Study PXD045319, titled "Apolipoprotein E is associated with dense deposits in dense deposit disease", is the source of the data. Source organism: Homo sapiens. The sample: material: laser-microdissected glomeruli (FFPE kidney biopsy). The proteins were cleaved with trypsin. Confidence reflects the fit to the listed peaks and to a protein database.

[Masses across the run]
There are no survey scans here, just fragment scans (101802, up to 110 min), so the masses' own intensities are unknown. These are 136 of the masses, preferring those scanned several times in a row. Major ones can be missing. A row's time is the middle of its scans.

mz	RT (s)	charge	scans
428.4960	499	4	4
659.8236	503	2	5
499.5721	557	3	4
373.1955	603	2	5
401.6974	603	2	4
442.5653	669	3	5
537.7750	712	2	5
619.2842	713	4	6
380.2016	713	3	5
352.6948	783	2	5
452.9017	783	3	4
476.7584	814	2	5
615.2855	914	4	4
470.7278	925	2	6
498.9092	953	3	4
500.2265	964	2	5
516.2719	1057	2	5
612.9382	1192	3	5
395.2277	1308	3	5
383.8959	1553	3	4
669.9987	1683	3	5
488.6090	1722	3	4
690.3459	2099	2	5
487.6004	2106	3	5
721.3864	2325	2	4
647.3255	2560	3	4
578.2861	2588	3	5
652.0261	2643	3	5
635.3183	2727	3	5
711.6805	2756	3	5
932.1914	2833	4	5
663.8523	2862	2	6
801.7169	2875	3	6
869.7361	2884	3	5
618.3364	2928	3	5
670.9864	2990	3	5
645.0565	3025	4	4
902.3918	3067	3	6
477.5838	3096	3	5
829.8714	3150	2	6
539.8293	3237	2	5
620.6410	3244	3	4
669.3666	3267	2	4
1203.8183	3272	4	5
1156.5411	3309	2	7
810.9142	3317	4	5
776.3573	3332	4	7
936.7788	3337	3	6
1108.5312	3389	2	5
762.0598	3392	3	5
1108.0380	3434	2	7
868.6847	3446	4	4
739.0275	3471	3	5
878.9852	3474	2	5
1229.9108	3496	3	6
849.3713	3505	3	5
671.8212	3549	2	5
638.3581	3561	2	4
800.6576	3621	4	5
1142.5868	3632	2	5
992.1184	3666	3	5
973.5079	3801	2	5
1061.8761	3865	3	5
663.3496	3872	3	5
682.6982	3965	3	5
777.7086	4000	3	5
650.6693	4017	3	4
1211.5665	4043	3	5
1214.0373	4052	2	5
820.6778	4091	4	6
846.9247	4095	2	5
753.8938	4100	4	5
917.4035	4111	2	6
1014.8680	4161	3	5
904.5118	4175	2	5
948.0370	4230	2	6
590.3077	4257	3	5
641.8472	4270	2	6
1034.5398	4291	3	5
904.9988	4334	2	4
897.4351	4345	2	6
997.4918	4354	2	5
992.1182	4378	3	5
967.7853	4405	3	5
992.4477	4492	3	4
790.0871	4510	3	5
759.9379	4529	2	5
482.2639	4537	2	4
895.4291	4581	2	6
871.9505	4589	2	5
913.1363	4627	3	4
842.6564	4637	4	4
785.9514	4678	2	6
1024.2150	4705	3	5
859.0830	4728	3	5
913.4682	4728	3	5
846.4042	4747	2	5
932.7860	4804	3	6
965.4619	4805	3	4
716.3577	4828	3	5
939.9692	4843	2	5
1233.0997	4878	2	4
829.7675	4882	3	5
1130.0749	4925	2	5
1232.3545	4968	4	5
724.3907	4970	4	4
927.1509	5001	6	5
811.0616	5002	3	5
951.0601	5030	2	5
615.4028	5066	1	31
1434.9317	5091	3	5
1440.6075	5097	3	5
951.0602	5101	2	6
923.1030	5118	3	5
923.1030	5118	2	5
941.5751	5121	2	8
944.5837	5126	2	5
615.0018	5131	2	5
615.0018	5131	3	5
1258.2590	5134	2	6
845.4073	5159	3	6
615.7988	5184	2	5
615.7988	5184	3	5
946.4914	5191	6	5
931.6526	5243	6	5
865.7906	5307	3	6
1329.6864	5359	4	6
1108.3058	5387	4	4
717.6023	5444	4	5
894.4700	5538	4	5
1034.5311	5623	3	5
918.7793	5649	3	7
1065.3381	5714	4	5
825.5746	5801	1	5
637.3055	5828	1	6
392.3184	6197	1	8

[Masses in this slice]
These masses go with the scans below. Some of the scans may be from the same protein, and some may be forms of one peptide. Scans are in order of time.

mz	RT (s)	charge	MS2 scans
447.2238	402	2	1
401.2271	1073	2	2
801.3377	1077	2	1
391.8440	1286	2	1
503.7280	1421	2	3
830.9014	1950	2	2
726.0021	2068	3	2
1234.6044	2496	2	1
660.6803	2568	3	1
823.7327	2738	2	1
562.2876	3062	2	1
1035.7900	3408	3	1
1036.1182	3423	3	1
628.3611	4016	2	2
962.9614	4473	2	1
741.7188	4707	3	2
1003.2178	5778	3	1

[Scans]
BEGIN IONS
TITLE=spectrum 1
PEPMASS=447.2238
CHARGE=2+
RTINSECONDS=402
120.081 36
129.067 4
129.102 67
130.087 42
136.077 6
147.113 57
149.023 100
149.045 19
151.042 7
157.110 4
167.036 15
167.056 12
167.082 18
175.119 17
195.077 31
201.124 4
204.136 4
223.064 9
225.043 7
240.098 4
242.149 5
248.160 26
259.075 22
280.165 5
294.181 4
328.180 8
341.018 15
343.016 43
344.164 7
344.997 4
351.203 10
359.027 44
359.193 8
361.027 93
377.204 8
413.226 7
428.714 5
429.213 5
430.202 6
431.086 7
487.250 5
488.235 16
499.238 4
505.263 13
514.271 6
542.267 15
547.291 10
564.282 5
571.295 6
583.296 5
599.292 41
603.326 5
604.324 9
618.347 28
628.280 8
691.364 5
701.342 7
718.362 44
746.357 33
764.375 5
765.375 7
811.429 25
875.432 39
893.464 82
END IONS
Putative peptide: QM[+15.9949]IQETK, probability 99%
Source protein: Laminin subunit alpha-5 (LAMA5, O15230)
Assigned peaks: y1-H2O = 129.10, y1-NH3 = 130.09, y1 = 147.11, y2 = 248.16, b2-NH3 = 259.08, y3-H2O = 359.19, y3 = 377.20, y4-H2O = 487.25, y4-NH3 = 488.24, b4-H2O = 499.24, y4 = 505.26, y5 = 618.35, b5-H2O = 628.28, y6 = 765.38

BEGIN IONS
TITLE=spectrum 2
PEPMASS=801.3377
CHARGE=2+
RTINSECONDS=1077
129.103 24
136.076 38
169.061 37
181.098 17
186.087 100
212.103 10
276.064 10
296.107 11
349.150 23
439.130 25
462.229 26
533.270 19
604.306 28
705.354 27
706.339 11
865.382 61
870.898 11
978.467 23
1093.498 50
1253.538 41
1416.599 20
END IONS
Putative peptide: GQYC[+57.0215]DIC[+57.0215]TAANSNK, probability 99%
Source protein: Laminin subunit alpha-5 (LAMA5, O15230)
Assigned peaks: y1-H2O = 129.10, imm. Y = 136.08, b2-NH3 = 169.06, b2 = 186.09, C[+57.0215]D internal = 276.06, b3 = 349.15, YC[+57.0215]D internal = 439.13, y4 = 462.23, y5 = 533.27, y6 = 604.31, y7 = 705.35, y8 = 865.38, y9 = 978.47, y10 = 1093.50, y11 = 1253.54, y12 = 1416.60

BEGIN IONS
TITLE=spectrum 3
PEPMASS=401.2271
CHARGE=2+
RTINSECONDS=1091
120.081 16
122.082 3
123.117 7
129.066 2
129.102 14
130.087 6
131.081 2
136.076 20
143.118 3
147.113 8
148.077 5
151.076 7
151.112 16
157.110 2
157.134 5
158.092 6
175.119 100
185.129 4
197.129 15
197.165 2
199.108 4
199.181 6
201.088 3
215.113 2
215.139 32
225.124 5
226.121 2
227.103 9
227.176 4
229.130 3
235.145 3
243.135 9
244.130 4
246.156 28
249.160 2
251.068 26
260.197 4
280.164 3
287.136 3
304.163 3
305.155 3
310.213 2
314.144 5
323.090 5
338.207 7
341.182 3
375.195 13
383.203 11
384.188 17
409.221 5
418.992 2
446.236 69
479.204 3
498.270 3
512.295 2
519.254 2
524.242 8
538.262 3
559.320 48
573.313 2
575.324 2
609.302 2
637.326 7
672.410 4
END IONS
Putative peptide: ELIAQ[+0.9840]AR, probability 99%
Source protein: Laminin subunit alpha-5 (LAMA5, O15230)
Assigned peaks: y1-H2O = 157.11, IA-CO internal = 157.13, y1-NH3 = 158.09, y1 = 175.12, IA internal = 185.13, LI-CO internal = 199.18, AQ[+0.9840] internal = 201.09, a2 = 215.14, b2-H2O = 225.12, LI internal = 227.18, y2-NH3 = 229.13, b2 = 243.14, y2 = 246.16, y5²⁺ = 280.16, b3-H2O = 338.21, y3 = 375.20, y4 = 446.24, y5 = 559.32, y6 = 672.41

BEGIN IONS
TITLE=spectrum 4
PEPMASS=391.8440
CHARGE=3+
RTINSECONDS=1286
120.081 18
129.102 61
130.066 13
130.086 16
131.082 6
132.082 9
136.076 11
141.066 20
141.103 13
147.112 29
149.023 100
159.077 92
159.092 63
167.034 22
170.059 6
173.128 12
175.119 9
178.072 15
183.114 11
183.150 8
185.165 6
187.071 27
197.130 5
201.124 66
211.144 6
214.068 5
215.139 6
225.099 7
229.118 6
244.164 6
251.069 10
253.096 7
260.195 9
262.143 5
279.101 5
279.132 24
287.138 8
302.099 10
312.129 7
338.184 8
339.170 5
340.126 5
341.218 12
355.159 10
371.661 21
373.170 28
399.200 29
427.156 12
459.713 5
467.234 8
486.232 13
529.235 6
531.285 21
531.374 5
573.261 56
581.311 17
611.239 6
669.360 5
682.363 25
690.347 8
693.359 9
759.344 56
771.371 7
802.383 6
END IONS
Putative peptide: DADLWSSHDK, probability 99%
Source protein: Serine hydroxymethyltransferase, cytosolic (SHMT1, P34896)
Assigned peaks: y1-H2O = 129.10, y1-NH3 = 130.09, y1 = 147.11, a2 = 159.08, imm. W = 159.09, b2 = 187.07, y2 = 262.14, y5²⁺ = 287.14, b3 = 302.10, SSH internal = 312.13, SHD internal = 340.13, y6-NH3²⁺ = 371.66, y3 = 399.20, SSHD internal = 427.16, y4 = 486.23, y5 = 573.26, y6 = 759.34

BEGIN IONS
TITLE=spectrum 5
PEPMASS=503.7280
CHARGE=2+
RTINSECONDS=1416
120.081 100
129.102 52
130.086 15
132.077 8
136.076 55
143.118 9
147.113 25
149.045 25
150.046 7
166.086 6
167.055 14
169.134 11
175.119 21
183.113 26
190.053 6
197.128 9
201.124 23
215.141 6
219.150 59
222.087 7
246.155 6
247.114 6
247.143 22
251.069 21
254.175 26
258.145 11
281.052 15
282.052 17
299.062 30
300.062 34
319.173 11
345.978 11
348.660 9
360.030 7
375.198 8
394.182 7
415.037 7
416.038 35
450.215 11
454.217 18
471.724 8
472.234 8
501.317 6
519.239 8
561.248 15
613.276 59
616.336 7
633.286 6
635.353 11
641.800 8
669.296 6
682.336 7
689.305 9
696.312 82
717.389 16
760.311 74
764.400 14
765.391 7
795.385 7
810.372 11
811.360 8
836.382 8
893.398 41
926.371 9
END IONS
Putative peptide: FVM[+15.9949]YMGSR, probability 99%
Source protein: Laminin subunit alpha-5 (LAMA5, O15230)
Assigned peaks: imm. F = 120.08, imm. Y = 136.08, y1 = 175.12, a2 = 219.15, b2 = 247.14, y3 = 319.17, b3 = 394.18, y4 = 450.22, y5 = 613.28, y6-CH4SO = 696.31, y6 = 760.31, y7-CH4SO = 795.39

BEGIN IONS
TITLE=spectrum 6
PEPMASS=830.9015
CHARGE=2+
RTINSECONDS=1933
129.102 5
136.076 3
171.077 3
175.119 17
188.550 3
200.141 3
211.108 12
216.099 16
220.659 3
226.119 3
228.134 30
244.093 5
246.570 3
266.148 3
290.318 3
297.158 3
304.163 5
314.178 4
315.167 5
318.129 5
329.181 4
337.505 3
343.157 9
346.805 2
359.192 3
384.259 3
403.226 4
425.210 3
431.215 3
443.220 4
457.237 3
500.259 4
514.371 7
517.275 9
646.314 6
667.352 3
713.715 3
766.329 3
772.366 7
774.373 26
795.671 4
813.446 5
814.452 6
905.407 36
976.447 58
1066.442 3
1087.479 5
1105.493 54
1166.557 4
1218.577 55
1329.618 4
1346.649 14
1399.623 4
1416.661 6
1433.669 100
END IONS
Putative peptide: VQSQLQ[+0.9840]AMQENVER, probability 99%
Source protein: Laminin subunit alpha-5 (LAMA5, O15230)
Assigned peaks: y1 = 175.12, a2 = 200.14, b2-NH3 = 211.11, QS internal = 216.10, b2 = 228.13, EN internal = 244.09, b3-H2O = 297.16, y2 = 304.16, b3 = 315.17, SQL internal = 329.18, y3 = 403.23, b4-H2O = 425.21, b4 = 443.22, QSQL internal = 457.24, y4 = 517.28, y5 = 646.31, y13-H2O²⁺ = 772.37, y6 = 774.37, y7 = 905.41, y8 = 976.45, y9-H2O = 1087.48, y9 = 1105.49, y10 = 1218.58, y11-NH3 = 1329.62, y11 = 1346.65, y12 = 1433.67

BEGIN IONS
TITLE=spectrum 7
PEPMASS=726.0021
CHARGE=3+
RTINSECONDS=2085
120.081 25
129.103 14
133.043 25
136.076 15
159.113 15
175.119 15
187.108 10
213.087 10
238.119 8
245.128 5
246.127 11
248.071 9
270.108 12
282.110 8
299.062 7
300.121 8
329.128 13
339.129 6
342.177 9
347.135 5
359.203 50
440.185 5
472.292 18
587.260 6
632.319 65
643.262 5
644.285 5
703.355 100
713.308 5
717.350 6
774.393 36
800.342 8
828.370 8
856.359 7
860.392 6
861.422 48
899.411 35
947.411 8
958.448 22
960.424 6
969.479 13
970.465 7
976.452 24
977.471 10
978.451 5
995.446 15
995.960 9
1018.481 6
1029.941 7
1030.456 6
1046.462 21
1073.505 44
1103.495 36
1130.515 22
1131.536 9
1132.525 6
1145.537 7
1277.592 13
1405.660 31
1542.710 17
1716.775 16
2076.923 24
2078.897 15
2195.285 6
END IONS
Putative peptide: VSC[+57.0215]ISSHGAFGPN[+0.9840]SAAC[+57.0215]LPSR, probability 99%
Source protein: Laminin subunit alpha-5 (LAMA5, O15230)
Assigned peaks: imm. F = 120.08, imm. C(cam) = 133.04, a2 = 159.11, y1 = 175.12, b2 = 187.11, PN[+0.9840] internal = 213.09, y2-NH3 = 245.13, SC[+57.0215] internal = 248.07, GPN[+0.9840] internal = 270.11, PN[+0.9840]S-H2O internal = 282.11, PN[+0.9840]S internal = 300.12, b3-H2O = 329.13, y3-NH3 = 342.18, b3 = 347.14, y3 = 359.20, y4 = 472.29, y5 = 632.32, y6 = 703.36, y7 = 774.39, b8 = 828.37, y8 = 861.42, b9 = 899.41, y9-H2O = 958.45, y9 = 976.45, y19²⁺ = 995.45, a10 = 1018.48, y20-NH3²⁺ = 1030.46, b10 = 1046.46, y10 = 1073.51, b11 = 1103.50, y11 = 1130.52, y12 = 1277.59, y14 = 1405.66, y15 = 1542.71, y17 = 1716.78, y20 = 2076.92

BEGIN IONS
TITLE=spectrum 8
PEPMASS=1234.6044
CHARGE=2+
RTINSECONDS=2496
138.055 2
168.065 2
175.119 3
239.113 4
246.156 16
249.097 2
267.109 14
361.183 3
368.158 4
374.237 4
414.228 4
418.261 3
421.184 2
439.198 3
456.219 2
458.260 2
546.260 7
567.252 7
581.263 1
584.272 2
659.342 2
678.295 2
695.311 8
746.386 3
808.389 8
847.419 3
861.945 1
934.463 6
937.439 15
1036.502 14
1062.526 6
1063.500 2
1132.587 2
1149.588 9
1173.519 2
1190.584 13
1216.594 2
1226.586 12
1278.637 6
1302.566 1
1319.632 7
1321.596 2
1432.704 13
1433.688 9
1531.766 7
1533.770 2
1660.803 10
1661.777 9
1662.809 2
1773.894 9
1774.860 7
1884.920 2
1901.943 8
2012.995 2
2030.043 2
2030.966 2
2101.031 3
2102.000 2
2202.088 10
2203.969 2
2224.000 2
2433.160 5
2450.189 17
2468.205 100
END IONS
Putative peptide: HETAQQLEVLEQQSTSLGQDAR, probability 99%
Source protein: Laminin subunit alpha-5 (LAMA5, O15230)
Assigned peaks: y1 = 175.12, a2 = 239.11, y2 = 246.16, b2-H2O = 249.10, b2 = 267.11, y3 = 361.18, b3 = 368.16, b4-H2O = 421.18, b4 = 439.20, y5 = 546.26, b5 = 567.25, y6 = 659.34, b6-NH3 = 678.30, b6 = 695.31, y7 = 746.39, b7 = 808.39, y8 = 847.42, y9 = 934.46, b8 = 937.44, b9 = 1036.50, y10 = 1062.53, b10 = 1149.59, y11 = 1190.58, b11 = 1278.64, y12 = 1319.63, y13 = 1432.70, y14 = 1531.77, y15 = 1660.80, y16 = 1773.89, y17-NH3 = 1884.92, y17 = 1901.94, y18-NH3 = 2013.00, y18 = 2030.04, y19 = 2101.03, y20 = 2202.09, parent = 2468.21

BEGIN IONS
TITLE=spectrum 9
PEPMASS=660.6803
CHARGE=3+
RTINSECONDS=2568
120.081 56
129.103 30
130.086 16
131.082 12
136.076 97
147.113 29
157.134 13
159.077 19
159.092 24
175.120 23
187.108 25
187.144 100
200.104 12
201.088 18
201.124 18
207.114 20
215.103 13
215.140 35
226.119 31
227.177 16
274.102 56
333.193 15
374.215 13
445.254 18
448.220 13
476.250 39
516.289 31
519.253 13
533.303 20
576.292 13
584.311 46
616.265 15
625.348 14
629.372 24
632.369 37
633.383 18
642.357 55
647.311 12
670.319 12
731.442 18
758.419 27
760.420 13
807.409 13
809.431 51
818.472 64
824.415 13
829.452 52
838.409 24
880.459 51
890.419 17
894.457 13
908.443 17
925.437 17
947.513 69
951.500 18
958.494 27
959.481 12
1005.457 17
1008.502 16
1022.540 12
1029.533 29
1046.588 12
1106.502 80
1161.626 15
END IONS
Putative peptide: ARDLGAPQAAAEAELAAAQR, probability 99%
Source protein: Laminin subunit alpha-5 (LAMA5, O15230)
Assigned peaks: y1 = 175.12, GAP internal = 226.12, y3 = 374.22, y4 = 445.25, b10²⁺ = 476.25, y5 = 516.29, b12²⁺ = 576.29, b6 = 584.31, y6 = 629.37, y7 = 758.42, b8 = 809.43, y8 = 829.45, b9 = 880.46, b19-H2O²⁺ = 894.46, b10 = 951.50, y9 = 958.49, b11 = 1022.54, y10 = 1029.53
Probably mixed in: SADVESVVSGTLR/2 at m/z 660.34, with b2 = 159.08, b3 = 274.10, y5 = 533.30, y6 = 632.37, y7 = 731.44, y8 = 818.47, y9 = 947.51, y10 = 1046.59

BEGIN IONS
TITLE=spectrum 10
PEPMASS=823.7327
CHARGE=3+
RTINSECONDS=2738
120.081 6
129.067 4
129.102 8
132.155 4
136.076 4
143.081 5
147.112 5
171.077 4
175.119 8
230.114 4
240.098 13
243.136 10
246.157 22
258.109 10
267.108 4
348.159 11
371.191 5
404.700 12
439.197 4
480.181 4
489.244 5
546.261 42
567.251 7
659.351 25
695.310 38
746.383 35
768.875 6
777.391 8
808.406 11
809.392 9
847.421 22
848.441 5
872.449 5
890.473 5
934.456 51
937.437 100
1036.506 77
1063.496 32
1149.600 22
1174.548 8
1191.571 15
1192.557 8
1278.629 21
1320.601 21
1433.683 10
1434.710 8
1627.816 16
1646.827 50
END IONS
Against scan 8, this peptide measures about 0.98 Da heavier. Shared peaks include that scan's b11, y1, y2, y5, y6, y7, y8 and y9. Shifted by that mass: that scan's y10 to 1063.50, y11 to 1191.57, y12 to 1320.60, y13 to 1433.68.
Putative peptide: HETAQQLEVLEQQ[+0.9840]STSLGQDAR, probability 98%
Source protein: Laminin subunit alpha-5 (LAMA5, O15230)
Assigned peaks: y1 = 175.12, EQ-CO internal = 230.11, EQ-H2O internal = 240.10, LE internal = 243.14, y2 = 246.16, EQ internal = 258.11, b2 = 267.11, b6²⁺ = 348.16, QLE internal = 371.19, b7²⁺ = 404.70, b4 = 439.20, y4 = 489.24, y5 = 546.26, b5 = 567.25, y6 = 659.35, b6 = 695.31, y7 = 746.38, y8 = 847.42, y9 = 934.46, b8 = 937.44, b9 = 1036.51, y10 = 1063.50, b10 = 1149.60, y11 = 1191.57, b11 = 1278.63, y12 = 1320.60, y13 = 1433.68

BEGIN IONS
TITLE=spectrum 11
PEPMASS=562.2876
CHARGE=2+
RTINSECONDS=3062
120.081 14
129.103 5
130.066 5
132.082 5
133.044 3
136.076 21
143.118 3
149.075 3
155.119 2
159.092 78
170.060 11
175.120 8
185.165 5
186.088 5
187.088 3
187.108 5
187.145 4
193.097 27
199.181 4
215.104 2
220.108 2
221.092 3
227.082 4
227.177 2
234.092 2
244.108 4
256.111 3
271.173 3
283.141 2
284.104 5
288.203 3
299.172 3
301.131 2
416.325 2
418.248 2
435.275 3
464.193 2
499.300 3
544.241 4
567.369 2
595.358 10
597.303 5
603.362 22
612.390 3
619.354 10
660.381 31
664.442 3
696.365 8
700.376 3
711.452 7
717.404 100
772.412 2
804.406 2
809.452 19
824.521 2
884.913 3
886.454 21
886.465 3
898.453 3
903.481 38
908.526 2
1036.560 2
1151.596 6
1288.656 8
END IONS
Putative peptide: GYWGGPAFLR, probability 99%
Source protein: Sulfide:quinone oxidoreductase, mitochondrial (SQOR, Q9Y6N5)
Assigned peaks: imm. F = 120.08, imm. Y = 136.08, imm. W = 159.09, y1 = 175.12, a2 = 193.10, b2 = 221.09, WG internal = 244.11, y2-NH3 = 271.17, GGPA internal = 283.14, y2 = 288.20, WGG internal = 301.13, y3-NH3 = 418.25, y3 = 435.28, b4 = 464.19, y5 = 603.36, y6 = 660.38, y7-NH3 = 700.38, y7 = 717.40, y8-NH3 = 886.45, y8 = 903.48

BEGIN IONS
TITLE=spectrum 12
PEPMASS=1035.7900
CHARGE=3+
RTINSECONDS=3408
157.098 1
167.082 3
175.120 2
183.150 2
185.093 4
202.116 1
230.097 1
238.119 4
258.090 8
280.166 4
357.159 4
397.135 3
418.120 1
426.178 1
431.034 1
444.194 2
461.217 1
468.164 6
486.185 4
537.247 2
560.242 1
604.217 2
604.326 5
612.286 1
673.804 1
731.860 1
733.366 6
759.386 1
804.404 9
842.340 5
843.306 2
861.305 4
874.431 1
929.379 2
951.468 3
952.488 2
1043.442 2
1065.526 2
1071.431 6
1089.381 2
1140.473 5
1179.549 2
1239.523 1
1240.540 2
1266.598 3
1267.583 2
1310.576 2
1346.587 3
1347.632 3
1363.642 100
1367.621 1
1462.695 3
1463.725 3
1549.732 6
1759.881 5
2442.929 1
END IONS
Putative peptide: DDPSAPC[+57.0215]VSC[+57.0215]PC[+57.0215]PLSVPSNNFAEGC[+57.0215]VLR, probability 99%
Source protein: Laminin subunit alpha-5 (LAMA5, O15230)
Assigned peaks: PS-CO internal = 157.10, PS-H2O internal = 167.08, y1 = 175.12, PS internal = 185.09, PC[+57.0215]-CO internal = 230.10, PC[+57.0215] internal = 258.09, PC[+57.0215]V internal = 357.16, b4-H2O = 397.14, C[+57.0215]PC[+57.0215] internal = 418.12, PC[+57.0215]VS internal = 444.19, b5-H2O = 468.16, b5 = 486.19, y5 = 604.33, PSAPC[+57.0215]V internal = 612.29, y12-NH3²⁺ = 673.80, y13²⁺ = 731.86, y6 = 733.37, y7 = 804.40, b8 = 842.34, b9 = 929.38, y8 = 951.47, y9 = 1065.53, b10 = 1089.38, y10 = 1179.55, y11 = 1266.60, y23²⁺ = 1310.58, y12 = 1363.64, y13 = 1462.70, y14 = 1549.73, y16 = 1759.88

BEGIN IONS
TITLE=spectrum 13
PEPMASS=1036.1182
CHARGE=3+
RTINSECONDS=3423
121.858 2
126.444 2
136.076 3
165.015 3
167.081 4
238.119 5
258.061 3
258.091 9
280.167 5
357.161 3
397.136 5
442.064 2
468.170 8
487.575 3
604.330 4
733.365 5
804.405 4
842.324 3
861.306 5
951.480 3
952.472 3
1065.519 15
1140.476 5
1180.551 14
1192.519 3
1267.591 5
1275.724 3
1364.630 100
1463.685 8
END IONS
Against scan 12, this peptide measures about 0.98 Da heavier. Shared peaks include scan 12's b8, y5, y6, y7, y8 and y9. Shifted by that mass: that scan's y10 to 1180.55, y11 to 1267.59, y12 to 1364.63, y13 to 1463.69.
Putative peptide: DDPSAPC[+57.0215]VSC[+57.0215]PC[+57.0215]PLSVPSN[+0.9840]NFAEGC[+57.0215]VLR, probability 90%
Source protein: Laminin subunit alpha-5 (LAMA5, O15230)
Assigned peaks: PC[+57.0215] internal = 258.09, PC[+57.0215]V internal = 357.16, b4-H2O = 397.14, b5-H2O = 468.17, y5 = 604.33, y6 = 733.37, y7 = 804.41, b8 = 842.32, y8 = 951.48, y9 = 1065.52, y10 = 1180.55, y11 = 1267.59, y12 = 1364.63, y13 = 1463.69

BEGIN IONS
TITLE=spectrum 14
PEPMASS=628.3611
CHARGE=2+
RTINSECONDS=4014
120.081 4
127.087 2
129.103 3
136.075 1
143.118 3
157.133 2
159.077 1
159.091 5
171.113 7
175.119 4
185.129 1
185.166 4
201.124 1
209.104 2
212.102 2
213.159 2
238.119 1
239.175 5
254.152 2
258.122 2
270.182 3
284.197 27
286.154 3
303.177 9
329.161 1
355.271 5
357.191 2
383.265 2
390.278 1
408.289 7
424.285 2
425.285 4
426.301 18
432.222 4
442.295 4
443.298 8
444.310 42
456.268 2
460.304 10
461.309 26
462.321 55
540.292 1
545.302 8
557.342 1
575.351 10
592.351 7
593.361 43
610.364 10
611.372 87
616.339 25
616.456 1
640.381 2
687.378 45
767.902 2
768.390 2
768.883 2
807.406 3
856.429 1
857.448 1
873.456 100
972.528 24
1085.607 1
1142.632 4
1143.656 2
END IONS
Putative peptide: LGLVWAALQ[+0.9840]GAR, probability 99%
Source protein: Laminin subunit alpha-5 (LAMA5, O15230)
Assigned peaks: a2 = 143.12, AL-CO internal = 157.13, imm. W = 159.09, b2 = 171.11, y1 = 175.12, AL internal = 185.13, LV-CO internal = 185.17, LV internal = 213.16, WA internal = 258.12, GLV internal = 270.18, b3 = 284.20, y3-NH3 = 286.15, y3 = 303.18, WAA internal = 329.16, a4 = 355.27, VWA internal = 357.19, b4 = 383.27, y4 = 432.22, y5 = 545.30, y6 = 616.34, b6 = 640.38, y7 = 687.38, y8-NH3 = 856.43, y8 = 873.46, y9 = 972.53, y10 = 1085.61, y11 = 1142.63

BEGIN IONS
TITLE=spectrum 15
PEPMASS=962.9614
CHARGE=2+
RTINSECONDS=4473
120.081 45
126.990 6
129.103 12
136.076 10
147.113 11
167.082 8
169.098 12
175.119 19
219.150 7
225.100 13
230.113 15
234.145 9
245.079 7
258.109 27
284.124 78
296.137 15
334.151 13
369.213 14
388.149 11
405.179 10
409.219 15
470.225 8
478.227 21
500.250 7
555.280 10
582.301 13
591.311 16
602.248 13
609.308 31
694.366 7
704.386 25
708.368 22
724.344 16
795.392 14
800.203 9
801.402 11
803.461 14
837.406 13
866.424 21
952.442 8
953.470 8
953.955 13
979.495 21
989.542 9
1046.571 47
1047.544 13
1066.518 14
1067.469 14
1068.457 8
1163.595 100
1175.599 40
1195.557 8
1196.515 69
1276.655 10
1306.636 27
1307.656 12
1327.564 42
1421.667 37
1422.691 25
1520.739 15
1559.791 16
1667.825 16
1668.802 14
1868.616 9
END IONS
Putative peptide: QEFVDMEGWVLLSTDR, probability 99%
Source protein: Laminin subunit alpha-5 (LAMA5, O15230)
Assigned peaks: imm. F = 120.08, y1 = 175.12, a2 = 230.11, b2 = 258.11, b3-NH3 = 388.15, b3 = 405.18, y4 = 478.23, y5 = 591.31, b5-NH3 = 602.25, y6 = 704.39, y7 = 803.46, parent-H2O²⁺ = 953.96, y8 = 989.54, y9 = 1046.57, y10 = 1175.60, y11 = 1306.64, y12 = 1421.67, y13 = 1520.74, y14 = 1667.83

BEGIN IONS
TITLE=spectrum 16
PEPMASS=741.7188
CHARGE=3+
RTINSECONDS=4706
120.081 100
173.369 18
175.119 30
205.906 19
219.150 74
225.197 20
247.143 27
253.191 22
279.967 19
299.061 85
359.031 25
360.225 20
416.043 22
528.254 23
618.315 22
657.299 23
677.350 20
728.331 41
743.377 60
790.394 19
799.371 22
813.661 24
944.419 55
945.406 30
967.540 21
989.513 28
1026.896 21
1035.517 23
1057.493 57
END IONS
Putative peptide: FVLLDHLQSILSEAEDHTR, probability 90%
Source protein: Nesprin-1 (SYNE1, Q8NF91)
Assigned peaks: imm. F = 120.08, y1 = 175.12, a2 = 219.15, b2 = 247.14, b3 = 360.23, y4 = 528.25, y5 = 657.30, y6 = 728.33, y8 = 944.42, y9 = 1057.49

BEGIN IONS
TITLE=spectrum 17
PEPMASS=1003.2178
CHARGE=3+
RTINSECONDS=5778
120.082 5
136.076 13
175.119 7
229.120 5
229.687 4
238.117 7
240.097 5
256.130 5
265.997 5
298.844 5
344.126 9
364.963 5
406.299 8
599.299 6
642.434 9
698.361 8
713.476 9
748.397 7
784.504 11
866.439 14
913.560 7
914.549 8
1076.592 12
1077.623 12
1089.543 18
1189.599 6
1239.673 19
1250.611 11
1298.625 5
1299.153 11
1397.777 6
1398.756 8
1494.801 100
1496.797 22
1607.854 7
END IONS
Putative peptide: VEAEGVLLDYVVLLPSAYYEAALLQLR, probability 90%
Source protein: Laminin subunit alpha-5 (LAMA5, O15230)
Assigned peaks: imm. Y = 136.08, y1 = 175.12, b2 = 229.12, PSA-H2O internal = 238.12, PSA internal = 256.13, y5 = 642.43, b7 = 698.36, y6 = 713.48, y7 = 784.50, y8 = 913.56, y9 = 1076.59, b10 = 1089.54, y10 = 1239.67, y13 = 1494.80, y14 = 1607.85

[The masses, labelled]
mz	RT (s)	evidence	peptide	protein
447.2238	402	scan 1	QM[+15.9949]IQETK	LAMA5
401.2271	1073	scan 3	ELIAQ[+0.9840]AR	LAMA5
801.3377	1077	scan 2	GQYC[+57.0215]DIC[+57.0215]TAANSNK	LAMA5
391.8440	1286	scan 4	DADLWSSHDK	SHMT1
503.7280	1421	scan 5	FVM[+15.9949]YMGSR	LAMA5
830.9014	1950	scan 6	VQSQLQ[+0.9840]AMQENVER	LAMA5
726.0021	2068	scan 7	VSC[+57.0215]ISSHGAFGPN[+0.9840]SAAC[+57.0215]LPSR	LAMA5
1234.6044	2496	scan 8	HETAQQLEVLEQQSTSLGQDAR	LAMA5
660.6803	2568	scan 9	ARDLGAPQAAAEAELAAAQR	LAMA5
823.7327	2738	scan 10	HETAQQLEVLEQQ[+0.9840]STSLGQDAR	LAMA5
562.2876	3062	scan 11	GYWGGPAFLR	SQOR
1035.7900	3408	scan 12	DDPSAPC[+57.0215]VSC[+57.0215]PC[+57.0215]PLSVPSNNFAEGC[+57.0215]VLR	LAMA5
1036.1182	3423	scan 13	DDPSAPC[+57.0215]VSC[+57.0215]PC[+57.0215]PLSVPSN[+0.9840]NFAEGC[+57.0215]VLR	LAMA5
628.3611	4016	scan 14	LGLVWAALQ[+0.9840]GAR	LAMA5
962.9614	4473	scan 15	QEFVDMEGWVLLSTDR	LAMA5
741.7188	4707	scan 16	FVLLDHLQSILSEAEDHTR	SYNE1
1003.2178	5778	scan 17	VEAEGVLLDYVVLLPSAYYEAALLQLR	LAMA5

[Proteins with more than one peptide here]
- Scans 1, 2, 3, 5, 6, 7, 8, 9, 10, 12, 13, 14, 15 and 17: 12 peptides of Laminin subunit alpha-5 (LAMA5, O15230). These scans cover residues 100-113, 1000-1026, 1204-1224, 1645-1660, 1904-1931, 2227-2248, 2328-2347, 2583-2594, 2646-2659, 2721-2727, 2781-2788 and 2849-2855 of its 3695 residues.